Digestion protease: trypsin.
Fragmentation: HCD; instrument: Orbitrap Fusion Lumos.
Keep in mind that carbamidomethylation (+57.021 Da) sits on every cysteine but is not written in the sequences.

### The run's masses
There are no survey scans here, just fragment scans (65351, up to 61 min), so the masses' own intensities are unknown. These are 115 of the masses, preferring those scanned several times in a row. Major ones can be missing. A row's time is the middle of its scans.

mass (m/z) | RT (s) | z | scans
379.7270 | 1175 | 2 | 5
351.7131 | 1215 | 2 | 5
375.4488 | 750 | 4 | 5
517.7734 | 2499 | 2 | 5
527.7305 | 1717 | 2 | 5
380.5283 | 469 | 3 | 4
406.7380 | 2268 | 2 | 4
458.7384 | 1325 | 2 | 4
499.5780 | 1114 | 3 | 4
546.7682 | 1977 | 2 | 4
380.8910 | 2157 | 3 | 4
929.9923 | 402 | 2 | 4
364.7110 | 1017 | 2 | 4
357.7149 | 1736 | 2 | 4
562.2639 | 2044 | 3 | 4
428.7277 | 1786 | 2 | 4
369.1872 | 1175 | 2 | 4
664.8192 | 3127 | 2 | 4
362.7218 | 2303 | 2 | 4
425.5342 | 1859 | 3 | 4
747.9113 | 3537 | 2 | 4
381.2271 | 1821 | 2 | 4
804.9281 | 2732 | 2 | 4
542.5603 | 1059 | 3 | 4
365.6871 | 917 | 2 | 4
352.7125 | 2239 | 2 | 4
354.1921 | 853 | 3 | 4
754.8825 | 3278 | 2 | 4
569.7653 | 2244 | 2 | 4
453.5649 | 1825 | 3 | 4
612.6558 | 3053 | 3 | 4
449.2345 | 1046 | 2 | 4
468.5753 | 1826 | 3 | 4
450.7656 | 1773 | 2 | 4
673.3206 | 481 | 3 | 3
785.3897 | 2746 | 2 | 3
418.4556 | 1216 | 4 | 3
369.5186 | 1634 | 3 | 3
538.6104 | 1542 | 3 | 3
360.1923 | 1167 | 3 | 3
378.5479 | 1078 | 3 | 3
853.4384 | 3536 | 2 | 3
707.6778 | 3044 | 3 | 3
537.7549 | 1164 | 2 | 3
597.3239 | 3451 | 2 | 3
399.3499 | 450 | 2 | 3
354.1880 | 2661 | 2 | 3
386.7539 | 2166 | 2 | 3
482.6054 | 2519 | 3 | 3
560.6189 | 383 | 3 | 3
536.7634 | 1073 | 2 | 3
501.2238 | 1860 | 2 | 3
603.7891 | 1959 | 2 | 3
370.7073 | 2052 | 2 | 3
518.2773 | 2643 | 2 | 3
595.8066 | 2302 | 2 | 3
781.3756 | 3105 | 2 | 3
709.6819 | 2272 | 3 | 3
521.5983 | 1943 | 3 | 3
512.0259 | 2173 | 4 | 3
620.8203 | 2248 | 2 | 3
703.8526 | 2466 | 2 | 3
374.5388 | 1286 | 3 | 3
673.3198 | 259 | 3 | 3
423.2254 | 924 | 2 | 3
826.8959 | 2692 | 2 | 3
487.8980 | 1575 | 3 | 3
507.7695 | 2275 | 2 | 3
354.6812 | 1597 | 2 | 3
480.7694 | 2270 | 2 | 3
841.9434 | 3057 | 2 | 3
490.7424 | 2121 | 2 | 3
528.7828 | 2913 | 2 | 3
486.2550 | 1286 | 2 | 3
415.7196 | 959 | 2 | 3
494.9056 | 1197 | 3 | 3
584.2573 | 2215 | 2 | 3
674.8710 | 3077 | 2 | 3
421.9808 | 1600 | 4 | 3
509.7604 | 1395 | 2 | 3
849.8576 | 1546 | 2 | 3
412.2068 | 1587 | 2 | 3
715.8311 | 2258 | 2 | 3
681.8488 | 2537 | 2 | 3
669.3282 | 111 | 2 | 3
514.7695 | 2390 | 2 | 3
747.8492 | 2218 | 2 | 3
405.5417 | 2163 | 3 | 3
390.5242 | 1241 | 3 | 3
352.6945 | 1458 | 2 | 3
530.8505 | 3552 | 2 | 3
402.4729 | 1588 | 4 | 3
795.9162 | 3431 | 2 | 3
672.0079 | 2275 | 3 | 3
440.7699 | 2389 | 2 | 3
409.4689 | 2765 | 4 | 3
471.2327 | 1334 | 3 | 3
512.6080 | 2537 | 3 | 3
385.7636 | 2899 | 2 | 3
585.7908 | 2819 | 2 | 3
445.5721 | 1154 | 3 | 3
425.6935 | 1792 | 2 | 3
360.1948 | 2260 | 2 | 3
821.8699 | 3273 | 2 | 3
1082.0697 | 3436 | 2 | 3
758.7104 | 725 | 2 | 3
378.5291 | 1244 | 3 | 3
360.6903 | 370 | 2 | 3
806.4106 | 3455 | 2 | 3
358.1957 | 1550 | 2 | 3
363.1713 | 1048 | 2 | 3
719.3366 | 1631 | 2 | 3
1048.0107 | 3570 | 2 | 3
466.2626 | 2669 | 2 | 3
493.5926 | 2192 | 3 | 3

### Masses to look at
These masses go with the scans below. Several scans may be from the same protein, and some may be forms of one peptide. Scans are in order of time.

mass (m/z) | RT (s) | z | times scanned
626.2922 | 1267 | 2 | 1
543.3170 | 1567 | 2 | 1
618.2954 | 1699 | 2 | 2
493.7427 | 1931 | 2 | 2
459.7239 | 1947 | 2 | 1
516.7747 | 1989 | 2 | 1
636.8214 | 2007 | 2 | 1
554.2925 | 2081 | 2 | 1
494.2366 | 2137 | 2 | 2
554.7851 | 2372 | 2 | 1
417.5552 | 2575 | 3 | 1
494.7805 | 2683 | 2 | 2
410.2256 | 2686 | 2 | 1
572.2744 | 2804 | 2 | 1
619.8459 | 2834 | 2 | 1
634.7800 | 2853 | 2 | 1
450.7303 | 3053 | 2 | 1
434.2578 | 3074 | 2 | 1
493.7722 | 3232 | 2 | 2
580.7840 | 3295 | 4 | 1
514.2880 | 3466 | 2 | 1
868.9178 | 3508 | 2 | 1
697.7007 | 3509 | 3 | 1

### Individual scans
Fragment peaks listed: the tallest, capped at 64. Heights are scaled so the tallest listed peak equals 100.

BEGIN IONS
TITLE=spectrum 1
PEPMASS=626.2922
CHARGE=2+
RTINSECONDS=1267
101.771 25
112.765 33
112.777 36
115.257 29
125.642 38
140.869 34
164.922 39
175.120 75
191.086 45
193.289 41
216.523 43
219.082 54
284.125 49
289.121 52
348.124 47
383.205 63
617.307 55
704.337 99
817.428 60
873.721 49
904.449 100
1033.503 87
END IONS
Best match: M[+15.9949]AESLSGGEAQR
Conf.: firm
Annotated peaks: {"y1": 175.120, "a2": 191.086, "b2": 219.082, "b3-CH4SO": 284.125, "b3": 348.124, "y6": 617.307, "y7": 704.337, "y8": 817.428, "y9": 904.449, "y10": 1033.503}

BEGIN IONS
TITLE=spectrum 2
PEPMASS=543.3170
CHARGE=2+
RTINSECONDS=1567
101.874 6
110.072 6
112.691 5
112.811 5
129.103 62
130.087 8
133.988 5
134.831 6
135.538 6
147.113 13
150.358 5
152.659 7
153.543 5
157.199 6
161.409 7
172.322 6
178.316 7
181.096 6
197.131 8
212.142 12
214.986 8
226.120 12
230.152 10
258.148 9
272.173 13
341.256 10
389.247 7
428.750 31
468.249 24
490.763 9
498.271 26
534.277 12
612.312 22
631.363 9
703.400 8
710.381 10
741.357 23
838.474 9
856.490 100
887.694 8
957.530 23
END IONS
Best match: KTPQEIIEK
Conf.: firm
Annotated peaks: {"y1-H2O": 129.103, "y1-NH3": 130.087, "y1": 147.113, "b2-H2O": 212.142, "internal PQ": 226.120, "b2": 230.152, "y2-H2O": 258.148, "y3": 389.247, "y7^2": 428.750, "internal PQEI": 468.249, "y5": 631.363, "internal PQEIIE": 710.381, "y7-H2O": 838.474, "y7": 856.490, "y8": 957.530}

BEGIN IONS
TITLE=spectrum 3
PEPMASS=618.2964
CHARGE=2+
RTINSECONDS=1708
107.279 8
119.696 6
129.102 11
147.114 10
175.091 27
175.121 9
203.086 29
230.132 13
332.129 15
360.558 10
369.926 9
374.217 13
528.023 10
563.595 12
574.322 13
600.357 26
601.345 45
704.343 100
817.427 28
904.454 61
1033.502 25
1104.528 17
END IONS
Compared with scan 1, the neutral mass is about 15.99 Da lighter. Shared peaks include that scan's y1, y7, y8, y9 and y10. Moved by the same mass: scan 1's b2 to 203.086, b3 to 332.129.
Best match: MAESLSGGEAQR
Conf.: firm
Annotated peaks: {"a2": 175.091, "y1": 175.121, "b2": 203.086, "b3": 332.129, "y3": 374.217, "y7": 704.343, "y8": 817.427, "y9": 904.454, "y10": 1033.502, "y11": 1104.528}

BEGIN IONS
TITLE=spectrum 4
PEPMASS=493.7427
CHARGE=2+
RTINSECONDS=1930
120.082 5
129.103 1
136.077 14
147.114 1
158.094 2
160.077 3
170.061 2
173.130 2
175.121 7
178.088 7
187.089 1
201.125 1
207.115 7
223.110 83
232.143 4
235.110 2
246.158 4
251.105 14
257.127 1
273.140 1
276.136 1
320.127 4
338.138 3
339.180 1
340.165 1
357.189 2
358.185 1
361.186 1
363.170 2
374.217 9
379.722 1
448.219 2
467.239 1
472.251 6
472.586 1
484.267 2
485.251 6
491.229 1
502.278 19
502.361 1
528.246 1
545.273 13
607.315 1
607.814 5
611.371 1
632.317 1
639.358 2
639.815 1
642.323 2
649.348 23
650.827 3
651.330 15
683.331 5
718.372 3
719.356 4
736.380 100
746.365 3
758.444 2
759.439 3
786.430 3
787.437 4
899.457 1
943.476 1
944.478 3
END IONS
Best match: SYSFQQAR
Conf.: firm
Annotated peaks: {"F immonium": 120.082, "Y immonium": 136.077, "y1-NH3": 158.094, "y1": 175.121, "internal SF-CO": 207.115, "a2": 223.110, "internal SF": 235.110, "y2": 246.158, "b2": 251.105, "internal QQ": 257.127, "internal FQ": 276.136, "b3-H2O": 320.127, "b3": 338.138, "y3-NH3": 357.189, "internal SFQ": 363.170, "y3": 374.217, "y4-H2O": 484.267, "y4-NH3": 485.251, "internal SFQQ": 491.229, "y4": 502.278, "y5-NH3": 632.317, "y5": 649.348, "y6-H2O": 718.372, "y6-NH3": 719.356, "y6": 736.380}
Another precursor seems to contribute: LSNRPAFM[+15.9949]PSEGR, charge 3, m/z 493.25; its peaks: b2 201.125, y2 232.143, y3 361.186, y4 448.219, y5 545.273, b7 786.430

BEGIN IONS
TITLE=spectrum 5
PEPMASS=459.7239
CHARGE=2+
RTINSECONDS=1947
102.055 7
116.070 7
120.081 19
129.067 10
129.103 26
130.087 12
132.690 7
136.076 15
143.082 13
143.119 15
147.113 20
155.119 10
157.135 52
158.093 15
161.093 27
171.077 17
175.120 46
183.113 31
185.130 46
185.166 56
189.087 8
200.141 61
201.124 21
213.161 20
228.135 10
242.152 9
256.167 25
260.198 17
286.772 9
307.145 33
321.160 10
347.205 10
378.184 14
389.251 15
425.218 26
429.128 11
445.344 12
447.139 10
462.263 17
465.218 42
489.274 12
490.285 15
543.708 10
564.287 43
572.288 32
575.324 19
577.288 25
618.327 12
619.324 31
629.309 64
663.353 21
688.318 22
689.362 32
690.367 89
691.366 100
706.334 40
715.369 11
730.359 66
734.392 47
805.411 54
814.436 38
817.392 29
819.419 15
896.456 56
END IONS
Best match: TSTGFSYR
Conf.: firm
Annotated peaks: {"F immonium": 120.081, "Y immonium": 136.076, "y1-NH3": 158.093, "a2": 161.093, "b2-H2O": 171.077, "y1": 175.120, "b2": 189.087, "y2-NH3": 321.160, "y3": 425.218, "y4": 572.288, "y5": 629.309, "y6": 730.359, "y7": 817.392}
Another precursor seems to contribute: LAAVVSACK, charge 2, m/z 459.76; its peaks: y1 147.113, b2 185.130, b3 256.167, y2 307.145, y3 378.184, y4 465.218, y5 564.287, y6 663.353, y7 734.392

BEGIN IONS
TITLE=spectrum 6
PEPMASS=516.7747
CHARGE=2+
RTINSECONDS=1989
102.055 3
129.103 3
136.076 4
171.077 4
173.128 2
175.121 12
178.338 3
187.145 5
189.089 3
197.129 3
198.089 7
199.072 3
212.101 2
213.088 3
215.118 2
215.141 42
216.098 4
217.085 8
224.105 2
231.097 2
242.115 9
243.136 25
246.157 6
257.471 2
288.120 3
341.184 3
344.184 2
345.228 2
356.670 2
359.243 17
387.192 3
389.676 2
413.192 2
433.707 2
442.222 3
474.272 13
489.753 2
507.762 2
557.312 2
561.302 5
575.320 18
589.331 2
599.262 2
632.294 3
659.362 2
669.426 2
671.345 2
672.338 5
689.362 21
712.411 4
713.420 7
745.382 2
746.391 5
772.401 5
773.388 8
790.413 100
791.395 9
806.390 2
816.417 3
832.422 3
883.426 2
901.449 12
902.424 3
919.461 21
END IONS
Best match: LETNTDLAR
Conf.: firm
Annotated peaks: {"E immonium": 102.055, "y1": 175.121, "internal TD-CO": 189.089, "internal TN-H2O": 198.089, "internal TD-H2O": 199.072, "internal ET-H2O": 213.088, "a2": 215.141, "internal TN": 216.098, "internal TD": 217.085, "internal ET": 231.097, "b2": 243.136, "y2": 246.157, "b3": 344.184, "y3": 359.243, "y4": 474.272, "y5-H2O": 557.312, "y5": 575.320, "y6-NH3": 672.338, "y6": 689.362, "y7-H2O": 772.401, "y7-NH3": 773.388, "y7": 790.413, "y8-H2O": 901.449, "y8-NH3": 902.424, "y8": 919.461}

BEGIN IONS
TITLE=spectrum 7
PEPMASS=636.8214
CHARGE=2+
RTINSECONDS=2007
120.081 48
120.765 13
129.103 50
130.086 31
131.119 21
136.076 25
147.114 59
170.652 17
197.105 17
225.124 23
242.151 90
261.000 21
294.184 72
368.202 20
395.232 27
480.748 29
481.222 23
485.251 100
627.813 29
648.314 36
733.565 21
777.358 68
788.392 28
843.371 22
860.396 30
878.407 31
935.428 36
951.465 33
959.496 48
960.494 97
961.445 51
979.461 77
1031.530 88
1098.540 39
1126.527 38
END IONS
Best match: RVNDYETTFK
Conf.: firm
Annotated peaks: {"F immonium": 120.081, "y1-H2O": 129.103, "y1-NH3": 130.086, "Y immonium": 136.076, "y1": 147.114, "y2": 294.184, "y3": 395.232, "b8-H2O^2": 481.222, "b4": 485.251, "precursor-H2O^2": 627.813, "b5": 648.314, "b6": 777.358, "y6": 788.392, "b7-H2O": 860.396, "b7": 878.407, "a8": 951.465, "b8-H2O": 961.445, "b8": 979.461, "b9": 1126.527}

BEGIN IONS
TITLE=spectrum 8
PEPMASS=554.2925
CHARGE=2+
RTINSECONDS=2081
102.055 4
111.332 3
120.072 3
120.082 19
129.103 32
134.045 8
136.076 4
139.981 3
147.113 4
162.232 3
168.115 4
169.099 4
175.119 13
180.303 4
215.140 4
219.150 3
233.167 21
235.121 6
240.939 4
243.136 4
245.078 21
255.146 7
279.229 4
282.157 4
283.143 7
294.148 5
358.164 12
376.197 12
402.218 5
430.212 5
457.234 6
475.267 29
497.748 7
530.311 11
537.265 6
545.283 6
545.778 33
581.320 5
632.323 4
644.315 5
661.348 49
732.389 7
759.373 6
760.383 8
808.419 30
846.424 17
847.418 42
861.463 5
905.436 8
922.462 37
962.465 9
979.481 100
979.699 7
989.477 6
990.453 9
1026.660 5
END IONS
Best match: KGNFWVNSR
Conf.: firm
Annotated peaks: {"F immonium": 120.082, "b2-H2O": 168.115, "b2-NH3": 169.099, "y1": 175.119, "b3-H2O": 282.157, "b3-NH3": 283.143, "y3": 376.197, "b4-NH3": 430.212, "y4": 475.267, "precursor-H2O^2": 545.283, "precursor-NH3^2": 545.778, "y5-NH3": 644.315, "y5": 661.348, "b6": 732.389, "y6": 808.419, "y7-NH3": 905.436, "y7": 922.462, "y8-NH3": 962.465, "y8": 979.481}

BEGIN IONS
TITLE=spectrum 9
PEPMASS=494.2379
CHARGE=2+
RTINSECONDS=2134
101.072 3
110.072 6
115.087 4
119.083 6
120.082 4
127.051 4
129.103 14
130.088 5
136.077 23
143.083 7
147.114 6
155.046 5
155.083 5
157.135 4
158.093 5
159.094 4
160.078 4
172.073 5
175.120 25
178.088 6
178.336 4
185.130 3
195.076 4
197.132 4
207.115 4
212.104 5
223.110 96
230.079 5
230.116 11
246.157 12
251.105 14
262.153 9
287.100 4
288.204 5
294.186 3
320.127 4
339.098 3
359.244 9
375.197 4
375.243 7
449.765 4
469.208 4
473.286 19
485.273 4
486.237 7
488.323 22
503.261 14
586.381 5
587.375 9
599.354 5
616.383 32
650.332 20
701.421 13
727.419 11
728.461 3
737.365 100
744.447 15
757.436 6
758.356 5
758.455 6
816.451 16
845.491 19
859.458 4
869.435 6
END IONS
Relative to scan 4, the neutral mass is about 0.99 Da heavier. Recurring here: that scan's b2, y1 and y2. Moved by the same mass: that scan's y4 to 503.261, y5 to 650.332, y6 to 737.365.
Best match: SYSFQQ[+0.9840]AR
Conf.: good
Annotated peaks: {"Q immonium": 101.072, "F immonium": 120.082, "Y immonium": 136.077, "y1-NH3": 158.093, "y1": 175.120, "a2": 223.110, "y2": 246.157, "b2": 251.105, "b3-H2O": 320.127, "y4-NH3": 486.237, "y4": 503.261, "y5": 650.332, "y6": 737.365}

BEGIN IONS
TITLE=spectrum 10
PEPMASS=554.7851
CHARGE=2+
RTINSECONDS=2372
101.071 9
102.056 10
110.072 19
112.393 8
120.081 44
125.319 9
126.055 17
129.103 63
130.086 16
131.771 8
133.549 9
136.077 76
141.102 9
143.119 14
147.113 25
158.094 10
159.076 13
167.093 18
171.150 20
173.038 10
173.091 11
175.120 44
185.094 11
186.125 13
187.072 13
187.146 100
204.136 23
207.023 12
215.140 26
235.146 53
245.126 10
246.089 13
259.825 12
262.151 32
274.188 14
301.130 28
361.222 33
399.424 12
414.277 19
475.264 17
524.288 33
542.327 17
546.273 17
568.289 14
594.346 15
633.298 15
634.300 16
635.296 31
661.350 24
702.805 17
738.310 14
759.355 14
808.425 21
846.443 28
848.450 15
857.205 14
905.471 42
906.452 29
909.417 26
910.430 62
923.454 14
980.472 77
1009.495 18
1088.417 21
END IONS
Relative to scan 8, the neutral mass is about 0.99 Da heavier. Shared peaks include that scan's y1, y4, y5 and y6. Shifted by that mass: that scan's y7 to 923.454, y8 to 980.472.
Best match: KGN[+0.9840]FWVNSR
Conf.: firm
Annotated peaks: {"F immonium": 120.081, "y1-NH3": 158.094, "y1": 175.120, "b2": 186.125, "y2-NH3": 245.126, "y2": 262.151, "y4": 475.264, "precursor-NH3^2": 546.273, "b5": 634.300, "y5": 661.350, "y6": 808.425, "y7": 923.454, "y8": 980.472}

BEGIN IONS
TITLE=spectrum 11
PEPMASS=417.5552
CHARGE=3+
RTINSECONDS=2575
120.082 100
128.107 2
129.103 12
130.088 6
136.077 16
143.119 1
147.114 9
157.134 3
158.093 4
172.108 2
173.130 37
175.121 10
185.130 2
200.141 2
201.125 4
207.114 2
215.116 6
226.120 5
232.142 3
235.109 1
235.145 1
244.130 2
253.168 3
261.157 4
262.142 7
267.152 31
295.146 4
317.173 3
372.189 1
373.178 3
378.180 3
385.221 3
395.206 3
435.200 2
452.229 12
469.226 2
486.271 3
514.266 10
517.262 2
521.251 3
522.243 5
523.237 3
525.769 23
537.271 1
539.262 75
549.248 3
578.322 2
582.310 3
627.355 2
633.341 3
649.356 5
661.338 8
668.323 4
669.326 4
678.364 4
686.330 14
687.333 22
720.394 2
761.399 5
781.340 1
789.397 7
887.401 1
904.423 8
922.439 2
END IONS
Best match: SLIRDEFQDK
Conf.: firm
Annotated peaks: {"F immonium": 120.082, "y1-H2O": 129.103, "y1-NH3": 130.088, "y1": 147.114, "a2": 173.130, "b2": 201.125, "y2-H2O": 244.130, "y2": 262.142, "y3-H2O": 372.189, "y3-NH3": 373.178, "internal IRD": 385.221, "y7^2": 469.226, "internal IRDE": 514.266, "y8^2": 525.769, "y4": 537.271, "y9^2": 582.310, "y6": 781.340}
Another precursor seems to contribute: FFSGYGR, charge 2, m/z 417.20; its peaks: y1 175.121, y2 232.142, b2 295.146, y3 395.206, y4 452.229, y5 539.262, y6 686.330

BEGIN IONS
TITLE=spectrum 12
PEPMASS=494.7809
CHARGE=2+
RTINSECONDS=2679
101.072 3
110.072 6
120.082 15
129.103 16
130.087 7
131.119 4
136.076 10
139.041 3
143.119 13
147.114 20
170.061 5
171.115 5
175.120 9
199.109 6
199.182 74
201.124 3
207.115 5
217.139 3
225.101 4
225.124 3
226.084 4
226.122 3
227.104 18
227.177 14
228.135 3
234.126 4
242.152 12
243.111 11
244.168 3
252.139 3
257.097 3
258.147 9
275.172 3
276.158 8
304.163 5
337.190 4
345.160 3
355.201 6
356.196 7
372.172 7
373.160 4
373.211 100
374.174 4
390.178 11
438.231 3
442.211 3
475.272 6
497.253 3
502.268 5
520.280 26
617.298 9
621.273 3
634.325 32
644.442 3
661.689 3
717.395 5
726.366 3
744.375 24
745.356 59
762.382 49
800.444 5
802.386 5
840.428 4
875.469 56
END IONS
Best match: ILQNFPEK
Conf.: firm
Annotated peaks: {"Q immonium": 101.072, "F immonium": 120.082, "y1-H2O": 129.103, "y1-NH3": 130.087, "y1": 147.114, "internal PE-CO": 199.109, "a2": 199.182, "internal PE": 227.104, "b2": 227.177, "internal LQ": 242.152, "internal QN": 243.111, "y2-H2O": 258.147, "y2": 276.158, "y3-H2O": 355.201, "internal LQN": 356.196, "y3": 373.211, "internal FPE": 374.174, "internal QNF": 390.178, "y4-H2O": 502.268, "y4": 520.280, "y5-NH3": 617.298, "y5": 634.325, "y6-H2O": 744.375, "y6-NH3": 745.356, "y6": 762.382, "y7": 875.469}

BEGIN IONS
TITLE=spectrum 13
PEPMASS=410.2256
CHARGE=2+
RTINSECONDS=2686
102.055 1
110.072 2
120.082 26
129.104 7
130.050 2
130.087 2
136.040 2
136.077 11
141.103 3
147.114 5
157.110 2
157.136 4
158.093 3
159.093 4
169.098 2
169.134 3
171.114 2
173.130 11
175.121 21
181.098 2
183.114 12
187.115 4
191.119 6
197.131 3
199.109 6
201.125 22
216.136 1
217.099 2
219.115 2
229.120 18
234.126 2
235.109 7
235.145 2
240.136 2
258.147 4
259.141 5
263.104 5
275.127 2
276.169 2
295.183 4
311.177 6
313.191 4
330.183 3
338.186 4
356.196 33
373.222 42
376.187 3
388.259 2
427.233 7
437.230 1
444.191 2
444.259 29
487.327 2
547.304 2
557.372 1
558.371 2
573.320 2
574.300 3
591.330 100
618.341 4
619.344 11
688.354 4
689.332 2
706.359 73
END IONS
Best match: IDFAPTR
Conf.: firm
Annotated peaks: {"F immonium": 120.082, "internal AP-CO": 141.103, "y1-H2O": 157.110, "y1-NH3": 158.093, "internal AP": 169.098, "internal PT-CO": 171.114, "y1": 175.121, "internal PT-H2O": 181.098, "internal FA-CO": 191.119, "internal PT": 199.109, "a2": 201.125, "internal FA": 219.115, "b2": 229.120, "internal DF-CO": 235.109, "y2-NH3": 259.141, "internal DF": 263.104, "y2": 276.169, "y3-NH3": 356.196, "y3": 373.222, "b3": 376.187, "y4-NH3": 427.233, "y4": 444.259, "y5-H2O": 573.320, "y5-NH3": 574.300, "y5": 591.330, "y6-NH3": 689.332, "y6": 706.359}

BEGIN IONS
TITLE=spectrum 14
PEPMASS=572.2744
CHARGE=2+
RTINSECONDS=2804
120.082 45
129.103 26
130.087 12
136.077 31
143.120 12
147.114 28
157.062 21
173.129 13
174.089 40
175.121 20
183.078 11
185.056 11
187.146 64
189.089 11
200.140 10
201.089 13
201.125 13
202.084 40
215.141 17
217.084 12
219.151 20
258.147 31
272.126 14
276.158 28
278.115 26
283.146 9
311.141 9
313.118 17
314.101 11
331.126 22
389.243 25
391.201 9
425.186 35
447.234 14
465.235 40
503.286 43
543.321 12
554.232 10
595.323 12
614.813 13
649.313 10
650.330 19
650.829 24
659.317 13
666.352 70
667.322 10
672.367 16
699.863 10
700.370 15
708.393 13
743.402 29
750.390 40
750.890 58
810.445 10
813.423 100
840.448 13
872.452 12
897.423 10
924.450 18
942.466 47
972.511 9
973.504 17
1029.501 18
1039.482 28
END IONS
Best match: NSEFYNIEK
Conf.: firm
Annotated peaks: {"F immonium": 120.082, "y1-H2O": 129.103, "y1-NH3": 130.087, "Y immonium": 136.077, "y1": 147.114, "a2": 174.089, "b2-NH3": 185.056, "internal SE-CO": 189.089, "b2": 202.084, "internal SE": 217.084, "y2-H2O": 258.147, "y2": 276.158, "internal YN": 278.115, "internal FY-CO": 283.146, "internal FY": 311.141, "b3-H2O": 313.118, "b3-NH3": 314.101, "b3": 331.126, "y3": 389.243, "internal YNI": 391.201, "internal FYN": 425.186, "y4": 503.286, "internal EFYN": 554.232, "y5": 666.352, "y6": 813.423, "y7-H2O": 924.450, "y7": 942.466, "y8": 1029.501}

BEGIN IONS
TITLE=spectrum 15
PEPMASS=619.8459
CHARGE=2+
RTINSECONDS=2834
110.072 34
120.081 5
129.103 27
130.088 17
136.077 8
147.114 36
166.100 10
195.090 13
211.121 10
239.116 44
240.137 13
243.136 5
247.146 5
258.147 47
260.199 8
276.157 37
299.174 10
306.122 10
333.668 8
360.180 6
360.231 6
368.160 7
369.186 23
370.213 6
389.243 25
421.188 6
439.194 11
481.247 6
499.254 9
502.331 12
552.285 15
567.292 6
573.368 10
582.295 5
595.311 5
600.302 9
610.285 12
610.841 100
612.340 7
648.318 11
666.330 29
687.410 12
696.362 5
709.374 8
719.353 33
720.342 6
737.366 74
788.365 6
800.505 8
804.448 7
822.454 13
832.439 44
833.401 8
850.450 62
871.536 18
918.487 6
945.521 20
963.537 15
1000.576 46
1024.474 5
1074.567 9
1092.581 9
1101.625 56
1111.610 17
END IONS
Best match: HTEALNALIEK
Conf.: firm
Annotated peaks: {"H immonium": 110.072, "y1-H2O": 129.103, "y1-NH3": 130.088, "y1": 147.114, "a2": 211.121, "b2": 239.116, "internal IE": 243.136, "y2-H2O": 258.147, "y2": 276.157, "internal ALN": 299.174, "b6^2": 333.668, "b7-H2O^2": 360.180, "b3": 368.160, "b7^2": 369.186, "internal ALNA": 370.213, "y3": 389.243, "b4-H2O": 421.188, "b4": 439.194, "y4": 502.331, "b5": 552.285, "y5": 573.368, "precursor-H2O^2": 610.841, "b6-H2O": 648.318, "b6": 666.330, "y6": 687.410, "a7": 709.374, "b7-H2O": 719.353, "b7-NH3": 720.342, "b7": 737.366, "a8": 822.454, "b8-H2O": 832.439, "b8": 850.450, "y8": 871.536, "b9-H2O": 945.521, "b9": 963.537, "y9": 1000.576, "b10-H2O": 1074.567, "b10": 1092.581, "y10": 1101.625}

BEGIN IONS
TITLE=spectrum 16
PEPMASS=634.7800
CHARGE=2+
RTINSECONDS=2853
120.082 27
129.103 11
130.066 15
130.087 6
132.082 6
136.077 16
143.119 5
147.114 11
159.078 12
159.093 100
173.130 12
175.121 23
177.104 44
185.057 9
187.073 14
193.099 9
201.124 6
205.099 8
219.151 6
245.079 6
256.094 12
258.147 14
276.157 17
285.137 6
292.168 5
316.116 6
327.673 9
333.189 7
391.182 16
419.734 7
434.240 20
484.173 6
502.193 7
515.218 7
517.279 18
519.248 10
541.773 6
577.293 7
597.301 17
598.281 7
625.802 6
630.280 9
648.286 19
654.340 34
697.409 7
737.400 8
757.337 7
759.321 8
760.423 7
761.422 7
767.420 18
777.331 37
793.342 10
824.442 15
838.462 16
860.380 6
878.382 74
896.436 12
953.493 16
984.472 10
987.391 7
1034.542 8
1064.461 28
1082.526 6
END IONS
Best match: GFWTEEQDQ[+0.9840]K
Conf.: firm
Annotated peaks: {"F immonium": 120.082, "y1-H2O": 129.103, "y1-NH3": 130.087, "y1": 147.114, "W immonium": 159.093, "a2": 177.104, "b2": 205.099, "internal DQ[+0.9840]": 245.079, "y2-H2O": 258.147, "y2": 276.157, "b3": 391.182, "y4": 519.248, "y5-H2O": 630.280, "y5": 648.286, "y6-H2O": 759.321, "y6": 777.331, "y7-H2O": 860.380, "b7": 878.382, "y8": 1064.461}

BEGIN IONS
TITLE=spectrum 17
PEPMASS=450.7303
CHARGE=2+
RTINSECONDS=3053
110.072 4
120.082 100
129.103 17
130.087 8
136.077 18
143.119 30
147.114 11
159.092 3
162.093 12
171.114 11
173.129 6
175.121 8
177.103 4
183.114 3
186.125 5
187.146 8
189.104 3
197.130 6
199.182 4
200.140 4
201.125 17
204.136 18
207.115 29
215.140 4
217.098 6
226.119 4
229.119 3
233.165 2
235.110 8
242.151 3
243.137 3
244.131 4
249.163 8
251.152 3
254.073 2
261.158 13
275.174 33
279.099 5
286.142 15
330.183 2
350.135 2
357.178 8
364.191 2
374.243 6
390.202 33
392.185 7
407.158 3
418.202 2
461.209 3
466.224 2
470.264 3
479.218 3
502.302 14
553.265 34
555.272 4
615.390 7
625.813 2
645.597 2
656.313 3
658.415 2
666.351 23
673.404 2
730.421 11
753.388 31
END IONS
Best match: FSLYN[+0.9840]AGK
Conf.: firm
Annotated peaks: {"F immonium": 120.082, "y1-H2O": 129.103, "y1-NH3": 130.087, "Y immonium": 136.077, "y1": 147.114, "internal SL-CO": 173.129, "internal SL-H2O": 183.114, "y2-H2O": 186.125, "internal SL": 201.125, "y2": 204.136, "a2": 207.115, "b2-H2O": 217.098, "b2": 235.110, "y3": 275.174, "internal YN[+0.9840]": 279.099, "b3-H2O": 330.183, "internal YN[+0.9840]A": 350.135, "internal SLY": 364.191, "y4": 390.202, "internal LYN[+0.9840]": 392.185, "internal YN[+0.9840]AG": 407.158, "internal SLYN[+0.9840]": 479.218, "y5": 553.265, "y6": 666.351, "y7": 753.388}

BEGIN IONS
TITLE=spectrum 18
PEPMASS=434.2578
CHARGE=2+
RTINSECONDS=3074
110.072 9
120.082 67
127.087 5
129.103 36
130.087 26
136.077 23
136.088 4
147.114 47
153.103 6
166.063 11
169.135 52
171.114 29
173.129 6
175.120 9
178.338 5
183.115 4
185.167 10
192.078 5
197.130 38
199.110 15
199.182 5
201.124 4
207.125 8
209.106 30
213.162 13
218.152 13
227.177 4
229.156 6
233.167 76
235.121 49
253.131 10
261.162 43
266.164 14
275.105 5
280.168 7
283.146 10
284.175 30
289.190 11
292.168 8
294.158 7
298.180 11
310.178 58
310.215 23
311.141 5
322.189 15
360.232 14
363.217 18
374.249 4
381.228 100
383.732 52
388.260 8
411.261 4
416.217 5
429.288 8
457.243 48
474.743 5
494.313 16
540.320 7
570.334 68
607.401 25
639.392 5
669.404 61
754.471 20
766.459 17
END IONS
Best match: TPVIFYK
Conf.: firm
Annotated peaks: {"F immonium": 120.082, "y1-H2O": 129.103, "y1-NH3": 130.087, "Y immonium": 136.077, "y1": 147.114, "a2": 171.114, "b2": 199.110, "b3-H2O": 280.168, "y2-H2O": 292.168, "b3": 298.180, "y2": 310.178, "internal PVI": 310.215, "internal VIF": 360.232, "y6^2": 383.732, "b4": 411.261, "y3": 457.243, "b5-H2O": 540.320, "y4": 570.334, "y5": 669.404, "y6": 766.459}

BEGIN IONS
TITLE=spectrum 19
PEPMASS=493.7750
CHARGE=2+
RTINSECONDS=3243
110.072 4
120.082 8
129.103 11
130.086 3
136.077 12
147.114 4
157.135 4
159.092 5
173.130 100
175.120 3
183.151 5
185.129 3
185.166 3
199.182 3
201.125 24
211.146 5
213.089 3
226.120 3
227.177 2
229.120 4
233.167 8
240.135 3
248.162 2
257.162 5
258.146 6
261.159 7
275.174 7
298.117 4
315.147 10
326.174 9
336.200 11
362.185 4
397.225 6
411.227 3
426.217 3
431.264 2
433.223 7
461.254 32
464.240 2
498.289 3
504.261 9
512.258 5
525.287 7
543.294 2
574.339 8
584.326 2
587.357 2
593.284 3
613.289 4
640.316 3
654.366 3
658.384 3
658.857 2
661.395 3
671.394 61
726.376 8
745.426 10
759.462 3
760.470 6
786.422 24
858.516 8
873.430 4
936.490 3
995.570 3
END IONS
Best match: SLDPIWQK
Conf.: firm
Annotated peaks: {"y1-H2O": 129.103, "y1-NH3": 130.086, "y1": 147.114, "W immonium": 159.092, "a2": 173.130, "internal PI-CO": 183.151, "b2": 201.125, "internal PI": 211.146, "internal DP": 213.089, "internal LD": 229.120, "y2-H2O": 257.162, "y2-NH3": 258.146, "y2": 275.174, "internal WQ": 315.147, "internal LDP": 326.174, "y5^2": 336.200, "internal PIW": 397.225, "y3": 461.254, "internal DPIW": 512.258, "internal PIWQ": 525.287, "y4": 574.339, "y5-NH3": 654.366, "y5": 671.394, "y6": 786.422}
Another precursor seems to contribute: YGYTHLSAGELLR, charge 3, m/z 493.93; its peaks: y1 175.120, y5 587.357, y7 745.426, y8 858.516, y9 995.570

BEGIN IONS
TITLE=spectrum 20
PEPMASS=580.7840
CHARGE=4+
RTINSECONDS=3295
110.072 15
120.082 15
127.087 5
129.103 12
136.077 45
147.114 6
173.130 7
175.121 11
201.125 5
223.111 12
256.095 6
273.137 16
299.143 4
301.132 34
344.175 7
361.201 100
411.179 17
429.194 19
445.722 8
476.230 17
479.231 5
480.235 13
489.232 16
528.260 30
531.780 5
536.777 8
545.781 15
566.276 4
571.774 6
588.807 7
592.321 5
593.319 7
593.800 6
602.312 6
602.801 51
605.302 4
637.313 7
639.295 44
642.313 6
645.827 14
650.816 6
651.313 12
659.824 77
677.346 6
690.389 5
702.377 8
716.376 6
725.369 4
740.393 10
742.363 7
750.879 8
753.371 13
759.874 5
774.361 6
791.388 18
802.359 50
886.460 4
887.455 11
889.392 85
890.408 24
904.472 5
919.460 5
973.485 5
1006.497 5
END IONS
Best match: HYQVPQHSLNNLSYYDWR
Conf.: firm
Annotated peaks: {"H immonium": 110.072, "Y immonium": 136.077, "internal SL-CO": 173.130, "y1": 175.121, "internal SL": 201.125, "a2": 273.137, "b2": 301.132, "y2-NH3": 344.175, "y2": 361.201, "b3-H2O": 411.179, "b3": 429.194, "b7^2": 445.722, "y3": 476.230, "b8-H2O^2": 480.235, "b8^2": 489.232, "b4": 528.260, "b9-H2O^2": 536.777, "b9^2": 545.781, "b10-H2O^2": 593.800, "b10^2": 602.801, "y4": 639.295, "b11-H2O^2": 650.816, "b11-NH3^2": 651.313, "b11^2": 659.824, "internal PQHSLN": 677.346, "b12^2": 716.376, "b13-H2O^2": 750.879, "b6": 753.371, "b13^2": 759.874, "y5": 802.359, "y6": 889.392}

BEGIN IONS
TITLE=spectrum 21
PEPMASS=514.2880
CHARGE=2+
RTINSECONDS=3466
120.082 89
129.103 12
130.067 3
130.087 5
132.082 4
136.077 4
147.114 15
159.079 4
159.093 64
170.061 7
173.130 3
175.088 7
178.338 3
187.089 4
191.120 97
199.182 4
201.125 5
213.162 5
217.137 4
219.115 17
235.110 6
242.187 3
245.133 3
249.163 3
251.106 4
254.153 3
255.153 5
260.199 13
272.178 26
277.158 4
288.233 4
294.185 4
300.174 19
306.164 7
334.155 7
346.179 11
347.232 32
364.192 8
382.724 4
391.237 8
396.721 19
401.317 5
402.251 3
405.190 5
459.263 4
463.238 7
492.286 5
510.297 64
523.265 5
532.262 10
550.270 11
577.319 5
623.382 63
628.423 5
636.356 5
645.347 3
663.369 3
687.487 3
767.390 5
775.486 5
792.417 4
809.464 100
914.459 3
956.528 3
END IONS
Best match: AFWIYSLK
Conf.: firm
Annotated peaks: {"F immonium": 120.082, "y1-H2O": 129.103, "y1-NH3": 130.087, "Y immonium": 136.077, "y1": 147.114, "W immonium": 159.093, "internal SL-CO": 173.130, "a2": 191.120, "internal SL": 201.125, "b2": 219.115, "y2-H2O": 242.187, "internal IY-CO": 249.163, "internal YS": 251.106, "y2": 260.199, "internal WI-CO": 272.178, "internal IY": 277.158, "internal WI": 300.174, "internal FW-CO": 306.164, "internal FW": 334.155, "internal IYS-H2O": 346.179, "y3": 347.232, "internal IYS": 364.192, "y6-NH3^2": 396.721, "internal WIY": 463.238, "y4-H2O": 492.286, "y4": 510.297, "internal WIYS": 550.270, "y5": 623.382, "y6": 809.464, "y7": 956.528}

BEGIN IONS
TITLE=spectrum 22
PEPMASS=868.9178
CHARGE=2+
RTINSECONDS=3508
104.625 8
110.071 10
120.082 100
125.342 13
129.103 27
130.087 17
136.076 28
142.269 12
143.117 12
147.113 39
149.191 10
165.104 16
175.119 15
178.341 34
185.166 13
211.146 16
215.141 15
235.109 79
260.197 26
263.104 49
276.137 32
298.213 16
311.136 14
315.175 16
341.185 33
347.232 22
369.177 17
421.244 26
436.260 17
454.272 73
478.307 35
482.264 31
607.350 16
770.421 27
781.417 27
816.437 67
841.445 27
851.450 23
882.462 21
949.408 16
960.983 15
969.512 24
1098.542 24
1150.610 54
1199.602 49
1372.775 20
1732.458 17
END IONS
Best match: DFFQTEQAYEFAIK
Conf.: firm
Annotated peaks: {"F immonium": 120.082, "y1-H2O": 129.103, "y1-NH3": 130.087, "Y immonium": 136.076, "y1": 147.113, "a2": 235.109, "y2": 260.197, "b2": 263.104, "internal FQ": 276.137, "y4": 478.307, "y5": 607.350, "y6": 770.421, "y7": 841.445, "b8-H2O": 949.408, "y8": 969.512, "y9": 1098.542, "y10": 1199.602}

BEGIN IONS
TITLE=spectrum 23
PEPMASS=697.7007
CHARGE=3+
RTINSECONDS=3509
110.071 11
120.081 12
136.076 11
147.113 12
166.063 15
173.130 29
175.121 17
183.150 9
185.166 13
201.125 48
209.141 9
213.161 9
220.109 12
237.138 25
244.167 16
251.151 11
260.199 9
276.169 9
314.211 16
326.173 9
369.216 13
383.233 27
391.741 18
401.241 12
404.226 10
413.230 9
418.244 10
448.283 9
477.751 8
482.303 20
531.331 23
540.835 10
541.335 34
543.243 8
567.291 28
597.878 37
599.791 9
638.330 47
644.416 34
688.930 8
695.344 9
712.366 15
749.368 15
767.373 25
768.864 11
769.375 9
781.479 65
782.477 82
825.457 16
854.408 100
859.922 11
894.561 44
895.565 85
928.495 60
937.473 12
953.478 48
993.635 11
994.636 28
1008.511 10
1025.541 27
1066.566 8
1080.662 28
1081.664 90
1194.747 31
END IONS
Best match: VLEQNQLEAIVSEAYQTR
Conf.: firm
Annotated peaks: {"Y immonium": 136.076, "y1": 175.121, "a2": 185.166, "b2": 213.161, "y2": 276.169, "a3": 314.211, "y3": 404.226, "y4": 567.291, "y5": 638.330, "b6-NH3": 695.344, "b6": 712.366, "y6-H2O": 749.368, "y6": 767.373, "b7": 825.457, "y7": 854.408, "b8-NH3": 937.473, "y8": 953.478, "b9-NH3": 1008.511, "b9": 1025.541, "y9": 1066.566}

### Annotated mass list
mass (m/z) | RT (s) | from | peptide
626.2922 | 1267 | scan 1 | M[+15.9949]AESLSGGEAQR
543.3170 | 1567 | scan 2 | KTPQEIIEK
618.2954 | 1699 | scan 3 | MAESLSGGEAQR
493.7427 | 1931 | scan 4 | SYSFQQAR
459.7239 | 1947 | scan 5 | TSTGFSYR
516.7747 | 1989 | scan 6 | LETNTDLAR
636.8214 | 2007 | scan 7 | RVNDYETTFK
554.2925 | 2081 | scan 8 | KGNFWVNSR
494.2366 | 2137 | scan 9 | SYSFQQ[+0.9840]AR
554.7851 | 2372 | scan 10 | KGN[+0.9840]FWVNSR
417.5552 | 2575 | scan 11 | SLIRDEFQDK
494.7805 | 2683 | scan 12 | ILQNFPEK
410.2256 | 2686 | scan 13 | IDFAPTR
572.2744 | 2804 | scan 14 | NSEFYNIEK
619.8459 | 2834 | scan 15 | HTEALNALIEK
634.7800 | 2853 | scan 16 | GFWTEEQDQ[+0.9840]K
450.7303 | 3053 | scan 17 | FSLYN[+0.9840]AGK
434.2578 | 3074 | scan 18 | TPVIFYK
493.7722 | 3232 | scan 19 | SLDPIWQK
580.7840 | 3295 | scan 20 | HYQVPQHSLNNLSYYDWR
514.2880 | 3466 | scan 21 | AFWIYSLK
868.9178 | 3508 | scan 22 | DFFQTEQAYEFAIK
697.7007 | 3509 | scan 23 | VLEQNQLEAIVSEAYQTR